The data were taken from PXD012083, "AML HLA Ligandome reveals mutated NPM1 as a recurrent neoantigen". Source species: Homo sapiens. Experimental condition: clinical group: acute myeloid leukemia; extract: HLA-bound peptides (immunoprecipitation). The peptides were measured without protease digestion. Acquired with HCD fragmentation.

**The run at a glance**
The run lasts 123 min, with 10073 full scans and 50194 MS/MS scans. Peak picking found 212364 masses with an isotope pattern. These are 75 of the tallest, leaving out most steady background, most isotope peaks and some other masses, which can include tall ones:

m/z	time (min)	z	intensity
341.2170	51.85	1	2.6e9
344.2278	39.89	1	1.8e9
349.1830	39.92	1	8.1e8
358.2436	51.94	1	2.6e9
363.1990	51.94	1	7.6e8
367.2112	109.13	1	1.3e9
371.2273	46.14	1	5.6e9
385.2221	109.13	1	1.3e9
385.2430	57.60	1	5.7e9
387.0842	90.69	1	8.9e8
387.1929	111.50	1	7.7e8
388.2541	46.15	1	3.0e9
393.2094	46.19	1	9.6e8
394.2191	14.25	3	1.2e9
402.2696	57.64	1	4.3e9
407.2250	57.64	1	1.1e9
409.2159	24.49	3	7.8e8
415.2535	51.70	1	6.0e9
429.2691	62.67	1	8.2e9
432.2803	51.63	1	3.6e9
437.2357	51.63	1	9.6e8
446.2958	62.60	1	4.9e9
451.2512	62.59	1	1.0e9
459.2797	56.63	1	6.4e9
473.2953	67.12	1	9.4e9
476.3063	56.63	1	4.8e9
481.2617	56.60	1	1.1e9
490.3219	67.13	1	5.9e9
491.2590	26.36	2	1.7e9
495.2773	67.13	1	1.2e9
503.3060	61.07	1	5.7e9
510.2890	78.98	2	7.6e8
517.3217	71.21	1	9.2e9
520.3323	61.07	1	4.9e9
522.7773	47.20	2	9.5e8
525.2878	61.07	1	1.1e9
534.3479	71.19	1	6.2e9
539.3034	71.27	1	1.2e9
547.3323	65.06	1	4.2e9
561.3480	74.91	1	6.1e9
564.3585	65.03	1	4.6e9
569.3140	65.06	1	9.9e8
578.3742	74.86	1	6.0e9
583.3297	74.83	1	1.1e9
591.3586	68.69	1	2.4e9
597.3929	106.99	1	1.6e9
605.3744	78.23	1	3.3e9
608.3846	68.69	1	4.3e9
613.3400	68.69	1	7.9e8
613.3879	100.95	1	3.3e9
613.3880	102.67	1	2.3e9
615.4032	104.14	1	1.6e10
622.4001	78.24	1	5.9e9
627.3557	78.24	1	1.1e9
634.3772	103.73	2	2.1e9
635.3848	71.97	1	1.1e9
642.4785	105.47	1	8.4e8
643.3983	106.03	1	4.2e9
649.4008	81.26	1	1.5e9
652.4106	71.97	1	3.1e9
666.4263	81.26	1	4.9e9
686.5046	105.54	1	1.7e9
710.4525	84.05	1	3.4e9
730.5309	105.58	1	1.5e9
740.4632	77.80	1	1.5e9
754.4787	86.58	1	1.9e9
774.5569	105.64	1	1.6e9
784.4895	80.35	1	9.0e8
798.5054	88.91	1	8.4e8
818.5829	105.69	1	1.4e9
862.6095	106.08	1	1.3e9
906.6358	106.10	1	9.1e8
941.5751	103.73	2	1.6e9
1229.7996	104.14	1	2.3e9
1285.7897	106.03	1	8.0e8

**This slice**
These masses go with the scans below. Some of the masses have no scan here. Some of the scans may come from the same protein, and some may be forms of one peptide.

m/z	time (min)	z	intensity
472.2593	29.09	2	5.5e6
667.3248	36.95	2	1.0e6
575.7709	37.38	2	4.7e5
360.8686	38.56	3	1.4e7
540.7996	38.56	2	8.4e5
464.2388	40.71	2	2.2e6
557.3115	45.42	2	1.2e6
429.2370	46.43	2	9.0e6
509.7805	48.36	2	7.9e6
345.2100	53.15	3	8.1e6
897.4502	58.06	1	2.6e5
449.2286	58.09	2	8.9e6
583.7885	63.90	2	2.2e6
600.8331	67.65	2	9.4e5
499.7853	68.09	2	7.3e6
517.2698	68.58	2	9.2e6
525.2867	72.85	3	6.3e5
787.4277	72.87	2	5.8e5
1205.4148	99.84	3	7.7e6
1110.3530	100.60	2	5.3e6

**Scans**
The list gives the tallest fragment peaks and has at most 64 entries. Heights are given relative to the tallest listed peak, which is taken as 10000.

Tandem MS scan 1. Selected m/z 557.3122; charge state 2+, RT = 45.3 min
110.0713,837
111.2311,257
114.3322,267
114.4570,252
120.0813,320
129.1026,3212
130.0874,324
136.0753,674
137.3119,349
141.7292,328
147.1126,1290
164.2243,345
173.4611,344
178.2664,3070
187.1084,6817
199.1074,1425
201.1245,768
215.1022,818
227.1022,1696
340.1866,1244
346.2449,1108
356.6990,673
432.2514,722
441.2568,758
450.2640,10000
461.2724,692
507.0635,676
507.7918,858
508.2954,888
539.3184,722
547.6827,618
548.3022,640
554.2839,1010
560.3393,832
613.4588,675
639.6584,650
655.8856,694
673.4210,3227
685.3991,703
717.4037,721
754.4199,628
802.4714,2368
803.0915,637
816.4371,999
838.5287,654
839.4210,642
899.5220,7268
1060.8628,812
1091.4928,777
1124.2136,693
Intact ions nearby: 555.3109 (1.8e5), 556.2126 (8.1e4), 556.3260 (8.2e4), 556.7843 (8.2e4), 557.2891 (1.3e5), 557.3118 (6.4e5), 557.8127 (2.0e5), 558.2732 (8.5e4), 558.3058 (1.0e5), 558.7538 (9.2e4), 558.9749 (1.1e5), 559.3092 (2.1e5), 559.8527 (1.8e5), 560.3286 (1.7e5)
Fragment assignments: 147.1126 -> y1 +K; 346.2449 -> y3 +AK; 461.2724 -> y4 +D; 560.3393 -> y5 +V; 673.4210 -> y6 +L; 802.4714 -> y7 +E; 899.5220 -> y8 +P; 450.2640 -> y8 2+; 215.1022 -> b2 +DV; 554.2839 -> b5 +PEL; 839.4210 -> b8 +VDA; 129.1026 -> y1-H2O; 130.0874 -> y1-NH3; 441.2568 -> y8-H2O 2+; 187.1084 -> a2; 548.3022 -> precursor-H2O 2+; 199.1074 -> internal-PE-CO; 227.1022 -> internal-PE; 340.1866 -> internal-PEL
Top hit: DVPELVDAKK
Confidence in the match: 99%
Source protein: Refilin-B (RFLNB, Q8N5W9)

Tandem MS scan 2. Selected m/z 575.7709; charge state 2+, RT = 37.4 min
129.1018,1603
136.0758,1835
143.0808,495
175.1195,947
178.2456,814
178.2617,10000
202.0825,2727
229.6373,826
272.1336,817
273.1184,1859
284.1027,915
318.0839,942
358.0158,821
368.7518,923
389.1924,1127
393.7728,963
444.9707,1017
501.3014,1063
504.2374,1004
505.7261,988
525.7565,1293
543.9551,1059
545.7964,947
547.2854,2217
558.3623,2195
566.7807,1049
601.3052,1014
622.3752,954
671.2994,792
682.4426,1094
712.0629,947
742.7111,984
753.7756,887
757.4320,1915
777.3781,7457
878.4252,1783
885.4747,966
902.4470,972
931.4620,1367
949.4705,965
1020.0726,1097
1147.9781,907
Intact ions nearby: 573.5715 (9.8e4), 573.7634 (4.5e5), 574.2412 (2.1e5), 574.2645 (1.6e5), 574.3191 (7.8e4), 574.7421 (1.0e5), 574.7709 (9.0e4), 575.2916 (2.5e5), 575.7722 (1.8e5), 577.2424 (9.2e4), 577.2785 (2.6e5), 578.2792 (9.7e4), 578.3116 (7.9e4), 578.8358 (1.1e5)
Fragment assignments: 175.1195 -> y1 +R; 504.2374 -> y4 +EAE; 777.3781 -> y7 +SVS; 389.1924 -> y7 2+; 949.4705 -> y9 +TA; 202.0825 -> b2 +NS; 931.4620 -> y9-H2O
Top hit: NSTASVSEAER
Confidence in the match: 55%
Alternatives: NSATSVSEAER - 5%; other - 40%
Source protein: Endothelin-converting enzyme 1 (ECE1, P42892), if the peptide is right

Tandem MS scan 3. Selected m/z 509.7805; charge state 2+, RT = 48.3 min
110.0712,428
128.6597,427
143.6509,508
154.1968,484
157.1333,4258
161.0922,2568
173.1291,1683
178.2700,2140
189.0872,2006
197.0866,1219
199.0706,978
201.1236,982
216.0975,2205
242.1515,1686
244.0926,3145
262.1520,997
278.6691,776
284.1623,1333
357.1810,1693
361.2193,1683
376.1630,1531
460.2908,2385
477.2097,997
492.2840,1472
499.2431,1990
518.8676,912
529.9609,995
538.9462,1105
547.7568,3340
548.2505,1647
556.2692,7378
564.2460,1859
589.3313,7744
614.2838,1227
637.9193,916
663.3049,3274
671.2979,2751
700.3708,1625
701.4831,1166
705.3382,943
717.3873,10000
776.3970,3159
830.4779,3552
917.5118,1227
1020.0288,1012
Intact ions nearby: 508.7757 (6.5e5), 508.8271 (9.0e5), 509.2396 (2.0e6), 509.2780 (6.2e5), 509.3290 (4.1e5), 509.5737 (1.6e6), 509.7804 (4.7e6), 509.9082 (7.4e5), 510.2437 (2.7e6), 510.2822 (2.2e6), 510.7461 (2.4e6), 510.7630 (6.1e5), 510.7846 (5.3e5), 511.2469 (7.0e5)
Fragment assignments: 262.1520 -> y2 +SR; 361.2193 -> y3 +V; 460.2908 -> y4 +V; 589.3313 -> y5 +E; 717.3873 -> y6 +Q; 830.4779 -> y7 +I; 917.5118 -> y8 +S; 189.0872 -> b2 +TS; 700.3708 -> y6-NH3; 284.1623 -> b3-H2O; 161.0922 -> a2; 357.1810 -> internal-QEV
Top hit: TSIQEVVSR
Confidence in the match: 99%
Source protein: MAP7 domain-containing protein 3 (MAP7D3, Q8IWC1)

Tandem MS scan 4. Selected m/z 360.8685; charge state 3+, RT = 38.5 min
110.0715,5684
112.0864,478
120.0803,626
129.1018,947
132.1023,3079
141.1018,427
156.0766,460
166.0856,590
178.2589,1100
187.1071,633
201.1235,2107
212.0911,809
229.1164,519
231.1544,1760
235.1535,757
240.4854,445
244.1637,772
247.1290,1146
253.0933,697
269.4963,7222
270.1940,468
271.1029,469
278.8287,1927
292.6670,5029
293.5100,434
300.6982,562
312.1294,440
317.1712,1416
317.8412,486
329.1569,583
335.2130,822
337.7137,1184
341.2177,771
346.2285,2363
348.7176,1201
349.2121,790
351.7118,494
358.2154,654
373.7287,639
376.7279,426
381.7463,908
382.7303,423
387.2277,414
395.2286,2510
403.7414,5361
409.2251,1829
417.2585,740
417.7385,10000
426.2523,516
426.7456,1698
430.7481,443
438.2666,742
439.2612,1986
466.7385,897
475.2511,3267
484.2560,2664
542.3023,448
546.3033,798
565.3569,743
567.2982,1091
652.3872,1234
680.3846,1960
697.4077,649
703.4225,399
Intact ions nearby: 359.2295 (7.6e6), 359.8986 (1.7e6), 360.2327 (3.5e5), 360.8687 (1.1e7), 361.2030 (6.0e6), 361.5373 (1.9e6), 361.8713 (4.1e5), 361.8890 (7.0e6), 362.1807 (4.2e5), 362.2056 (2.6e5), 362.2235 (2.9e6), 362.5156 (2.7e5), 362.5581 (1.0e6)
Fragment assignments: 132.1023 -> y1 +L; 247.1290 -> y2 +D; 376.7279 -> y6 2+; 329.1569 -> b3 +DGR; 292.6670 -> b5 2+ +VR; 697.4077 -> b6 +I; 349.2121 -> b6 2+; 417.7385 -> b7 2+ +H; 475.2511 -> b8 2+ +D; 229.1164 -> y2-H2O; 312.1294 -> b3-NH3; 156.0766 -> b3-H2O 2+; 567.2982 -> b5-NH3; 680.3846 -> b6-NH3; 409.2251 -> b7-NH3 2+; 466.7385 -> b8-NH3 2+; 253.0933 -> internal-HD; 270.1940 -> internal-RI; 110.0715 -> imm. H; 112.0864 -> imm. R-NH3
Top hit: DGRVRIHDL
Confidence in the match: 99%
Source protein: F-box/WD repeat-containing protein 8 (FBXW8, Q8N3Y1)

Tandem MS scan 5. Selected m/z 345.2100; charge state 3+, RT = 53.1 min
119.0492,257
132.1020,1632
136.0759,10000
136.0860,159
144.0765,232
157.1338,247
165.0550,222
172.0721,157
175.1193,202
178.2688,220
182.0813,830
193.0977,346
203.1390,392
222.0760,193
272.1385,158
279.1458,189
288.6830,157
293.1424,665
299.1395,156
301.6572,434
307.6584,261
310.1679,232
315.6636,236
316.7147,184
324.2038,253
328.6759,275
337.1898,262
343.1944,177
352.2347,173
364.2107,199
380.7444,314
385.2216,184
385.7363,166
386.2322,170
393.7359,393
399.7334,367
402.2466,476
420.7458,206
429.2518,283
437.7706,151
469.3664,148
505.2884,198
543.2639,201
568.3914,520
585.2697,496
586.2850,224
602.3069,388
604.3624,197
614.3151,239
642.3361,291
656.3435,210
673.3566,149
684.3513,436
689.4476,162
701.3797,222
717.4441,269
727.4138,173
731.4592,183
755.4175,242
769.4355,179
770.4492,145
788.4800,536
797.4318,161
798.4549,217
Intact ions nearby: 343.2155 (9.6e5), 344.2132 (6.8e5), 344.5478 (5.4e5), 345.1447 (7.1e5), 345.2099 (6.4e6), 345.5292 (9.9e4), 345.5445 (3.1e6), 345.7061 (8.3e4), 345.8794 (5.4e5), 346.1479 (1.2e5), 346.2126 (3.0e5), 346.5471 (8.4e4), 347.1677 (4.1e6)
Fragment assignments: 132.1020 -> y1 +L; 203.1390 -> y2 +A; 272.1385 -> b2 +RD; 385.2216 -> b3 +I; 310.1679 -> b5 2+ +PH; 602.3069 -> b5-NH3; 301.6572 -> b5-NH3 2+; 701.3797 -> b6-NH3
Top hit: RDIPHVLAL
Confidence in the match: 70%
Alternatives: other - 30%
Source protein: Olfactory receptor 14I1 (OR14I1, A6ND48), if the peptide is right

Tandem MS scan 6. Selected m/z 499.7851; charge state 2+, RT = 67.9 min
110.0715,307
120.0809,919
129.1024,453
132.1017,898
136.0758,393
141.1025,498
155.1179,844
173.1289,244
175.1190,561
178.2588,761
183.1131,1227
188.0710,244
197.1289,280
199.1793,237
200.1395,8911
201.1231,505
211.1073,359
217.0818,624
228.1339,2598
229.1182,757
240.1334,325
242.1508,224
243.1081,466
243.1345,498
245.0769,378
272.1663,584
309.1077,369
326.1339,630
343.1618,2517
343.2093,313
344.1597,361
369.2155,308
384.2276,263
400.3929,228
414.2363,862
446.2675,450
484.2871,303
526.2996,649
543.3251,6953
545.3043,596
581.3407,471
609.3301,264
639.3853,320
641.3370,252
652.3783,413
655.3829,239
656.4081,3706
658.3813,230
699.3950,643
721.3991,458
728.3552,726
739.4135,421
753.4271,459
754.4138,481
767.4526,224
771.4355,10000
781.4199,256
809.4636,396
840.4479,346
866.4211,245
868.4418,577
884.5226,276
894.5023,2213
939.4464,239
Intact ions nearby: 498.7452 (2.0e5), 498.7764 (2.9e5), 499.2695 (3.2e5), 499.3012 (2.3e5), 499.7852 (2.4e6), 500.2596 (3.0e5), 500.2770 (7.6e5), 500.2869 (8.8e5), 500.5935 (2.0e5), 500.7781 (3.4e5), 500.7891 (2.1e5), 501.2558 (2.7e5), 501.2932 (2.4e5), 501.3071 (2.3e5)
Fragment assignments: 175.1190 -> y1 +R; 446.2675 -> y4 +ASL; 543.3251 -> y5 +P; 272.1663 -> y5 2+; 656.4081 -> y6 +L; 771.4355 -> y7 +D; 884.5226 -> y8 +I; 228.1339 -> b2 +NI; 343.1618 -> b3 +D; 526.2996 -> y5-NH3; 639.3853 -> y6-NH3; 753.4271 -> y7-H2O; 754.4138 -> y7-NH3; 211.1073 -> b2-NH3; 326.1339 -> b3-NH3; 200.1395 -> a2; 173.1289 -> internal-SL-CO; 183.1131 -> internal-SL-H2O; 201.1231 -> internal-SL; 229.1182 -> internal-ID; 369.2155 -> internal-LPAS
Top hit: NIDLPASLR
Confidence in the match: 99%
Source protein: Arginine/serine-rich protein 1 (RSRP1, Q9BUV0)

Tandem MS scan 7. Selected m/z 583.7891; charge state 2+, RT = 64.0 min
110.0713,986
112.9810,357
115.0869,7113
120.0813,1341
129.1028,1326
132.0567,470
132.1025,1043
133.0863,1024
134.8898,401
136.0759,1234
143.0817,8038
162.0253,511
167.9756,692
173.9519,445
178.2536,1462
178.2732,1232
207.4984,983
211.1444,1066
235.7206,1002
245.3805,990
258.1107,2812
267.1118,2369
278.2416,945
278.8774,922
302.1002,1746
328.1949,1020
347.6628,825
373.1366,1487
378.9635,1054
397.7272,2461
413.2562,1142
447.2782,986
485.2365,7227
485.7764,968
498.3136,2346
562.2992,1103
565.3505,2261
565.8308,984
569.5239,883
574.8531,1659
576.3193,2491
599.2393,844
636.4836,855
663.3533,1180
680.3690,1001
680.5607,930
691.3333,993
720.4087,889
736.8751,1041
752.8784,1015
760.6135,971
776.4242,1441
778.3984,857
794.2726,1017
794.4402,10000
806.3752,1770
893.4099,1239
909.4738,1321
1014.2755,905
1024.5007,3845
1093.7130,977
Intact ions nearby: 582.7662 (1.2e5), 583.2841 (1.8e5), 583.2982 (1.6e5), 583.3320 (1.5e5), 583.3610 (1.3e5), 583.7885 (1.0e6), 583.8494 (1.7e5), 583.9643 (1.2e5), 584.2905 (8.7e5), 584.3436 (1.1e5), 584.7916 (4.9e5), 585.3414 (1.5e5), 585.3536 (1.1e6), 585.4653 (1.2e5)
Fragment assignments: 132.1025 -> y1 +L; 485.2365 -> y4 +HES; 794.4402 -> y7 +PLV; 397.7272 -> y7 2+; 909.4738 -> y8 +D; 1024.5007 -> y9 +D; 143.0817 -> b2 +AA; 258.1107 -> b3 +D; 373.1366 -> b4 +D; 776.4242 -> y7-H2O; 115.0869 -> a2; 211.1444 -> internal-PL; 267.1118 -> internal-HE; 302.1002 -> internal-ADD; 576.3193 -> internal-PLVHE; 663.3533 -> internal-PLVHES; 110.0713 -> imm. H
Top hit: AADDPLVHESL
Confidence in the match: 99%
Source protein: Monoacylglycerol lipase ABHD2 (ABHD2, P08910)

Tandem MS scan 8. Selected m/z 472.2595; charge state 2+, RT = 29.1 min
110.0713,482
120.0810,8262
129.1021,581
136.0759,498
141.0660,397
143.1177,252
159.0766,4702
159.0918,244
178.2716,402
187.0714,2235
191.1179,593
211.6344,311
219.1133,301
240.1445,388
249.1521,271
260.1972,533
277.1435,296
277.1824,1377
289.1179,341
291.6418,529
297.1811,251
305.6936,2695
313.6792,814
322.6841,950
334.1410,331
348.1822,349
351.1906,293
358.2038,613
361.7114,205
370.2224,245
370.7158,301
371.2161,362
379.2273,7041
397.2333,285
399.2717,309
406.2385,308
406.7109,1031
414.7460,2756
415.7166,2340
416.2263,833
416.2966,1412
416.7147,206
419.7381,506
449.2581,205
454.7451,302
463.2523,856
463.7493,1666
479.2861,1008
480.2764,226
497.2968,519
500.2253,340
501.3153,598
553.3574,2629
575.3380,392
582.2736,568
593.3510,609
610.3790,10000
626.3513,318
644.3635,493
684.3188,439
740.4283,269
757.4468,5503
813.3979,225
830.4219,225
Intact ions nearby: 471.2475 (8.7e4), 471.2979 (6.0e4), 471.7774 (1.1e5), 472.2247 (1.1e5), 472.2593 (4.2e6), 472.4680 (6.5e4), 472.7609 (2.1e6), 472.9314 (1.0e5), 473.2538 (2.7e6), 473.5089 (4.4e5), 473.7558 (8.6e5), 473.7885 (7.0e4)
Fragment assignments: 260.1972 -> y2 +KL; 416.2966 -> y3 +R; 553.3574 -> y4 +H; 277.1824 -> y4 2+; 610.3790 -> y5 +G; 305.6936 -> y5 2+; 757.4468 -> y6 +F; 379.2273 -> y6 2+; 414.7460 -> y7 2+ +A; 187.0714 -> b2 +DA; 334.1410 -> b3 +F; 684.3188 -> b6 +GHR; 406.7109 -> b7 2+ +K; 399.2717 -> y3-NH3; 593.3510 -> y5-NH3; 297.1811 -> y5-NH3 2+; 370.7158 -> y6-NH3 2+; 159.0766 -> a2; 463.2523 -> precursor-H2O 2+; 463.7493 -> precursor-NH3 2+; 191.1179 -> internal-AF-CO; 219.1133 -> internal-AF; 351.1906 -> internal-GHR; 479.2861 -> internal-GHRK; 110.0713 -> imm. H; 120.0810 -> imm. F
Top hit: DAFGHRKL
Confidence in the match: 99%
Source protein: Kelch repeat and BTB domain-containing protein 6 (KBTBD6, Q86V97)

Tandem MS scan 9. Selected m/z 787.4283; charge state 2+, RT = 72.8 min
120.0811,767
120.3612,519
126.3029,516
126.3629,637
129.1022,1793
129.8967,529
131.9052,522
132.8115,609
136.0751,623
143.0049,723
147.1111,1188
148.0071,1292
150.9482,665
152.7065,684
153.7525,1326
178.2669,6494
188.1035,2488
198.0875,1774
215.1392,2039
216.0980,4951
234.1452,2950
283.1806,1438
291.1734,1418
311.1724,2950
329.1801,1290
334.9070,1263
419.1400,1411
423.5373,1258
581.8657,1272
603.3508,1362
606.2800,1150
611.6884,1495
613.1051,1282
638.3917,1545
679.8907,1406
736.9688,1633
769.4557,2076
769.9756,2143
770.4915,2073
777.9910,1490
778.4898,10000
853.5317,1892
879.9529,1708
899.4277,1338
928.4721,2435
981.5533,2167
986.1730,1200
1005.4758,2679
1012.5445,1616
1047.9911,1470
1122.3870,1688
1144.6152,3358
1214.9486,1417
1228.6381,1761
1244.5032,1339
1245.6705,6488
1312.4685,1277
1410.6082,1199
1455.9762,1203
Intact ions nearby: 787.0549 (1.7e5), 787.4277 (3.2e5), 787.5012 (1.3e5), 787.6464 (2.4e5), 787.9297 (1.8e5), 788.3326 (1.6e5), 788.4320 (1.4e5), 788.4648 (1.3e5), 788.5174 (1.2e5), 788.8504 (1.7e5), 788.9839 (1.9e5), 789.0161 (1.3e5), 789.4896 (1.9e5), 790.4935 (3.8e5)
Fragment assignments: 147.1111 -> y1 +K; 234.1452 -> y2 +S; 638.3917 -> y5 +KYI; 981.5533 -> y8 +ETL; 1144.6152 -> y9 +Y; 1245.6705 -> y10 +T; 679.8907 -> y11 2+ +I; 216.0980 -> b2 +NT; 329.1801 -> b3 +I; 129.1022 -> y1-H2O; 1228.6381 -> y10-NH3; 198.0875 -> b2-H2O; 311.1724 -> b3-H2O; 188.1035 -> a2; 136.0751 -> imm. Y
Top hit: NTITYETLKYISK
Confidence in the match: 99%
Source protein: DNA-directed RNA polymerase III subunit RPC9 (CRCP, O75575)

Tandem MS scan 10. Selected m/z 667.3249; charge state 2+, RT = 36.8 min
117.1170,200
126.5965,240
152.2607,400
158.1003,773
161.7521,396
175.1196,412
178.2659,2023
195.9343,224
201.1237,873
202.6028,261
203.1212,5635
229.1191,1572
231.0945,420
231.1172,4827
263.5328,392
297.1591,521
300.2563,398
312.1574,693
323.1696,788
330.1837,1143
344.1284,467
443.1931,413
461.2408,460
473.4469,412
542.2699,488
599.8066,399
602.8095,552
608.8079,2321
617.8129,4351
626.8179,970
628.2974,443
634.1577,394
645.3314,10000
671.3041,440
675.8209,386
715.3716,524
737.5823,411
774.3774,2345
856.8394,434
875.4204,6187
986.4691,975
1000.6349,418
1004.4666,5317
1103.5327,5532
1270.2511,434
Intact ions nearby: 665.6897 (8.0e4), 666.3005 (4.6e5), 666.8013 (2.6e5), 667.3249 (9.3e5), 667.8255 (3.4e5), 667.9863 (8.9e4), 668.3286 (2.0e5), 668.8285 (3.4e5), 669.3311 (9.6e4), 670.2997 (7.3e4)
Fragment assignments: 175.1196 -> y1 +R; 461.2408 -> y4 +SAQ; 645.3314 -> y6 +PS; 323.1696 -> y6 2+; 774.3774 -> y7 +E; 875.4204 -> y8 +T; 1004.4666 -> y9 +E; 1103.5327 -> y10 +V; 231.1172 -> b2 +MV; 330.1837 -> b3 +V; 628.2974 -> y6-NH3; 986.4691 -> y9-H2O; 542.2699 -> b5-H2O; 671.3041 -> b6-H2O; 203.1212 -> a2; 201.1237 -> internal-VE-CO; 229.1191 -> internal-VE
Top hit: MVVETEPSSAQR
Confidence in the match: 99%
Source protein: Zinc finger protein 343 (ZNF343, Q6P1L6)

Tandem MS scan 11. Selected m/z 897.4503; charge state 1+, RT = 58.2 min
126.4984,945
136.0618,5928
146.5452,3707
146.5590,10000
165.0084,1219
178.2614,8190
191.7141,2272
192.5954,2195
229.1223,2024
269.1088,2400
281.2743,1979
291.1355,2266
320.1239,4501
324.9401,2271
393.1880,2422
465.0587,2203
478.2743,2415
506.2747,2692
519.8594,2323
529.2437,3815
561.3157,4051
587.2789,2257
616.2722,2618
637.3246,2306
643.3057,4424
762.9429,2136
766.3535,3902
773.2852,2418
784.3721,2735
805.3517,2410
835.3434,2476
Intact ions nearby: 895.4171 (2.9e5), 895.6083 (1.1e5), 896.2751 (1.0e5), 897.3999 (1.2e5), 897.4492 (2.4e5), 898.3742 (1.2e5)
Fragment assignments: 529.2437 -> y4; 616.2722 -> y5 +S; 784.3721 -> y7 +PA; 506.2747 -> b5; 637.3246 -> b6 +M; 766.3535 -> b7 +E
Top hit: LPASHMEL
Confidence in the match: 98%
Source protein: Endoplasmic reticulum mannosyl-oligosaccharide 1,2-alpha-mannosidase (MAN1B1, Q9UKM7)

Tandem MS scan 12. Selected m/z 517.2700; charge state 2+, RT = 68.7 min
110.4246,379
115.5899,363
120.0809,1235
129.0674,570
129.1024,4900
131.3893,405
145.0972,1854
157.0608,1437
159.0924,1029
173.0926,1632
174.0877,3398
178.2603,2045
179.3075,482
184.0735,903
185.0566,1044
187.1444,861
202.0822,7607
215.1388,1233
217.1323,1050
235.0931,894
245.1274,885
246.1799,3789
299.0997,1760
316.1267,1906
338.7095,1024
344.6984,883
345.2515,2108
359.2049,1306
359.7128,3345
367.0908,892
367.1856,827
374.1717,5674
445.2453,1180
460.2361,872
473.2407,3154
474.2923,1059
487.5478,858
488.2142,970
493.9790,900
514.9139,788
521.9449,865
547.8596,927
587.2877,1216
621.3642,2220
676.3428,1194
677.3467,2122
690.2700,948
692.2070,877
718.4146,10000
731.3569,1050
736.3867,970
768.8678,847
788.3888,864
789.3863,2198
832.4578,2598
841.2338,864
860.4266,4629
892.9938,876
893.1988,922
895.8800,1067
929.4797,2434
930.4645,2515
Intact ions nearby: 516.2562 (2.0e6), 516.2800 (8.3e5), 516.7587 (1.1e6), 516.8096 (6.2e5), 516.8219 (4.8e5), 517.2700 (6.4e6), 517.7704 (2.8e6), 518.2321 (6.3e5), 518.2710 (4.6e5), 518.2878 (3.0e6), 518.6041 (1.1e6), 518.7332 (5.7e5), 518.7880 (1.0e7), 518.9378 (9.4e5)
Fragment assignments: 246.1799 -> y2 +KV; 345.2515 -> y3 +V; 474.2923 -> y4 +E; 621.3642 -> y5 +F; 718.4146 -> y6 +P; 359.7128 -> y6 2+; 832.4578 -> y7 +N; 202.0822 -> b2 +NS; 316.1267 -> b3 +N; 184.0735 -> b2-H2O; 185.0566 -> b2-NH3; 299.0997 -> b3-NH3; 174.0877 -> a2; 374.1717 -> internal-PFE; 473.2407 -> internal-PFEV; 488.2142 -> internal-NPFE; 120.0809 -> imm. F
Top hit: NSNPFEVKV
Confidence in the match: 99%
Source protein: Nucleolar protein 14 (NOP14, P78316)

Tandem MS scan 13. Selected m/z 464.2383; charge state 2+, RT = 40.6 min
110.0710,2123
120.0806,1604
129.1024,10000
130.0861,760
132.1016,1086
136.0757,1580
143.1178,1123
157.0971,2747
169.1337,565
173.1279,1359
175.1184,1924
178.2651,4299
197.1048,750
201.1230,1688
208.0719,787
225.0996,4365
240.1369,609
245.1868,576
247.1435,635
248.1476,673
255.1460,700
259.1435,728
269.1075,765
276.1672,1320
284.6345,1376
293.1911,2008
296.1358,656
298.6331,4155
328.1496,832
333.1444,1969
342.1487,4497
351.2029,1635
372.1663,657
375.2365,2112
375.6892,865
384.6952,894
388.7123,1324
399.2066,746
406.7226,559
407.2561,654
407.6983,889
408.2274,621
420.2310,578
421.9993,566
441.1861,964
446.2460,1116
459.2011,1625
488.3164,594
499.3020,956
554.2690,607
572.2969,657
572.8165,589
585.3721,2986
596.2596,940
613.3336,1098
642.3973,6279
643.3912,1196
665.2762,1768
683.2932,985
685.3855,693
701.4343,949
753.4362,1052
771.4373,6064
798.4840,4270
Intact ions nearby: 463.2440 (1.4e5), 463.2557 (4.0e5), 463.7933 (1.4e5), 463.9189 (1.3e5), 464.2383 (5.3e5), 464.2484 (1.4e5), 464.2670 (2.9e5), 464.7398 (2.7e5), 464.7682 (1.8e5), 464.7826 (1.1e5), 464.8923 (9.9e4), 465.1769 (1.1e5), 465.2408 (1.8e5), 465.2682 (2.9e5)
Fragment assignments: 132.1016 -> y1 +L; 245.1868 -> y2 +I; 225.0996 -> b2 +SH; 296.1358 -> b3 +A; 459.2011 -> b4 +Y; 596.2596 -> b5 +H; 298.6331 -> b5 2+; 683.2932 -> b6 +S; 342.1487 -> b6 2+; 441.1861 -> b4-H2O; 665.2762 -> b6-H2O; 333.1444 -> b6-H2O 2+; 197.1048 -> a2; 372.1663 -> internal-HAY; 110.0710 -> imm. H; 136.0757 -> imm. Y
Top hit: SHAYHSIL
Confidence in the match: 90%
Source protein: E3 ubiquitin-protein ligase synoviolin (SYVN1, Q86TM6)

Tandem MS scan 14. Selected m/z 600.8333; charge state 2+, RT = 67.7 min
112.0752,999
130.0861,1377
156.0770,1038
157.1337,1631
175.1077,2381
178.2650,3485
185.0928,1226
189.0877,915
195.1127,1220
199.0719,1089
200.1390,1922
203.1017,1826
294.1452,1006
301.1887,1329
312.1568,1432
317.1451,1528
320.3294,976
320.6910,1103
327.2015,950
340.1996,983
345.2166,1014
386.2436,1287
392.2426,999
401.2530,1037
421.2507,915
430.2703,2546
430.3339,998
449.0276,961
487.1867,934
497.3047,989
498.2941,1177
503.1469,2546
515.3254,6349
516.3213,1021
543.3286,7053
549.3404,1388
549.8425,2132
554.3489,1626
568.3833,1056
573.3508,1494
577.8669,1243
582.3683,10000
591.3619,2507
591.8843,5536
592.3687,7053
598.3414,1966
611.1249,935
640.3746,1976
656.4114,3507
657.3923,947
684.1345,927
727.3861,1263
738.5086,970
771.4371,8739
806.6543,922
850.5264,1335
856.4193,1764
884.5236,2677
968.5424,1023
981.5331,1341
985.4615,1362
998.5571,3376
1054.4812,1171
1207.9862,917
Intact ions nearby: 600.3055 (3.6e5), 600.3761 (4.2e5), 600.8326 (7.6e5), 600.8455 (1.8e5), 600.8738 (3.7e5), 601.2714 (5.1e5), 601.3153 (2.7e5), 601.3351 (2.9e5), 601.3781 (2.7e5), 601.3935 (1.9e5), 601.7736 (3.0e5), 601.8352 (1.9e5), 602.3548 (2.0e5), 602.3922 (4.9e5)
Relative to scan 6, the neutral mass is about 202.10 Da heavier. Recurring here: scan 6's y5, y6, y7 and y8.
Fragment assignments: 543.3286 -> y5; 656.4114 -> y6 +L; 771.4371 -> y7 +D; 884.5236 -> y8 +I; 998.5571 -> y9 +N; 203.1017 -> b2 +TT; 317.1451 -> b3 +N; 981.5331 -> y9-NH3; 185.0928 -> b2-H2O; 175.1077 -> a2
Top hit: TTNIDLPASLR
Confidence in the match: 98%
Source protein: Arginine/serine-rich protein 1 (RSRP1, Q9BUV0)

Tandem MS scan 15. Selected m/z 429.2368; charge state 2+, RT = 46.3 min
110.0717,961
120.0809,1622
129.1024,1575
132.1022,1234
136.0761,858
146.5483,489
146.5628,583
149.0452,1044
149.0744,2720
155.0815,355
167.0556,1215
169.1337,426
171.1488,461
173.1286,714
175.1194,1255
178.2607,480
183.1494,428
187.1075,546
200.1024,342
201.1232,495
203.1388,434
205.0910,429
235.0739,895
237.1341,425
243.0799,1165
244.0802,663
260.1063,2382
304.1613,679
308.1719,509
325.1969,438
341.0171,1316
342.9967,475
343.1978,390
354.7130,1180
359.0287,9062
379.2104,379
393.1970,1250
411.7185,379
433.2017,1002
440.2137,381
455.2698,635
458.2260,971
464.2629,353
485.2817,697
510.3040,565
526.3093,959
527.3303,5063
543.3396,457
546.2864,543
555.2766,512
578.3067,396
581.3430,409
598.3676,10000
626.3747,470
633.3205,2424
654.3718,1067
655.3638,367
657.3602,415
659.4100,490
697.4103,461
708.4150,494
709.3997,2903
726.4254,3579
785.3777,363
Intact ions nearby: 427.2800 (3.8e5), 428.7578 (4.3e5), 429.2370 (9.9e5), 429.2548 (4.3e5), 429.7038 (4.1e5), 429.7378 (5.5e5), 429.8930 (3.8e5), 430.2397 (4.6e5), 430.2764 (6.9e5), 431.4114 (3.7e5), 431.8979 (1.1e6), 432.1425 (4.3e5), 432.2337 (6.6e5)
Fragment assignments: 132.1022 -> y1 +L; 203.1388 -> y2 +A; 527.3303 -> y5 +PRA; 598.3676 -> y6 +A; 726.4254 -> y7 +Q; 260.1063 -> b2 +MQ; 510.3040 -> y5-NH3; 581.3430 -> y6-NH3; 709.3997 -> y7-NH3; 243.0799 -> b2-NH3; 325.1969 -> internal-APR
Top hit: MQAPRAAL
Confidence in the match: 99%
Source protein: Transmembrane protein 154 (TMEM154, Q6P9G4)

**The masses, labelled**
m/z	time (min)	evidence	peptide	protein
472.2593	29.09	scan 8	DAFGHRKL	KBTBD6
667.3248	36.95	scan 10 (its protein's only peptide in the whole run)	MVVETEPSSAQR	ZNF343 (rests on one peptide)
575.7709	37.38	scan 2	NSTASVSEAER (uncertain)	ECE1, if the peptide is right
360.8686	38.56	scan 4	DGRVRIHDL	FBXW8
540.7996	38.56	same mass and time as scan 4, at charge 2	DGRVRIHDL	FBXW8
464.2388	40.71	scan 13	SHAYHSIL	SYVN1
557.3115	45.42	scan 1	DVPELVDAKK	RFLNB
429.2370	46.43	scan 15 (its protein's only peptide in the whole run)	MQAPRAAL	TMEM154 (rests on one peptide)
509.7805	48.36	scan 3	TSIQEVVSR	MAP7D3
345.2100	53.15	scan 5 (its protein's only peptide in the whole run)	RDIPHVLAL (uncertain)	OR14I1, if the peptide is right (rests on one peptide)
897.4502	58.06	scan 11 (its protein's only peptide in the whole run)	LPASHMEL	MAN1B1 (rests on one peptide)
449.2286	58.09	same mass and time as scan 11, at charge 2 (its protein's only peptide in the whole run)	LPASHMEL	MAN1B1 (rests on one peptide)
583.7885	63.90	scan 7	AADDPLVHESL	ABHD2
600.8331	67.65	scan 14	TTNIDLPASLR	RSRP1
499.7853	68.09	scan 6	NIDLPASLR	RSRP1
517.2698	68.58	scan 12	NSNPFEVKV	NOP14
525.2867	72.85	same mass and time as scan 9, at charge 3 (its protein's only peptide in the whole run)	NTITYETLKYISK	CRCP (rests on one peptide)
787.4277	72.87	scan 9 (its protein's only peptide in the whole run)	NTITYETLKYISK	CRCP (rests on one peptide)
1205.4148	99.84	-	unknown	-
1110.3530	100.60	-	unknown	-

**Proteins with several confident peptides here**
- Scans 6 and 14: 2 peptides of Arginine/serine-rich protein 1 (RSRP1, Q9BUV0). These scans cover residues 192-202 of its 290 residues.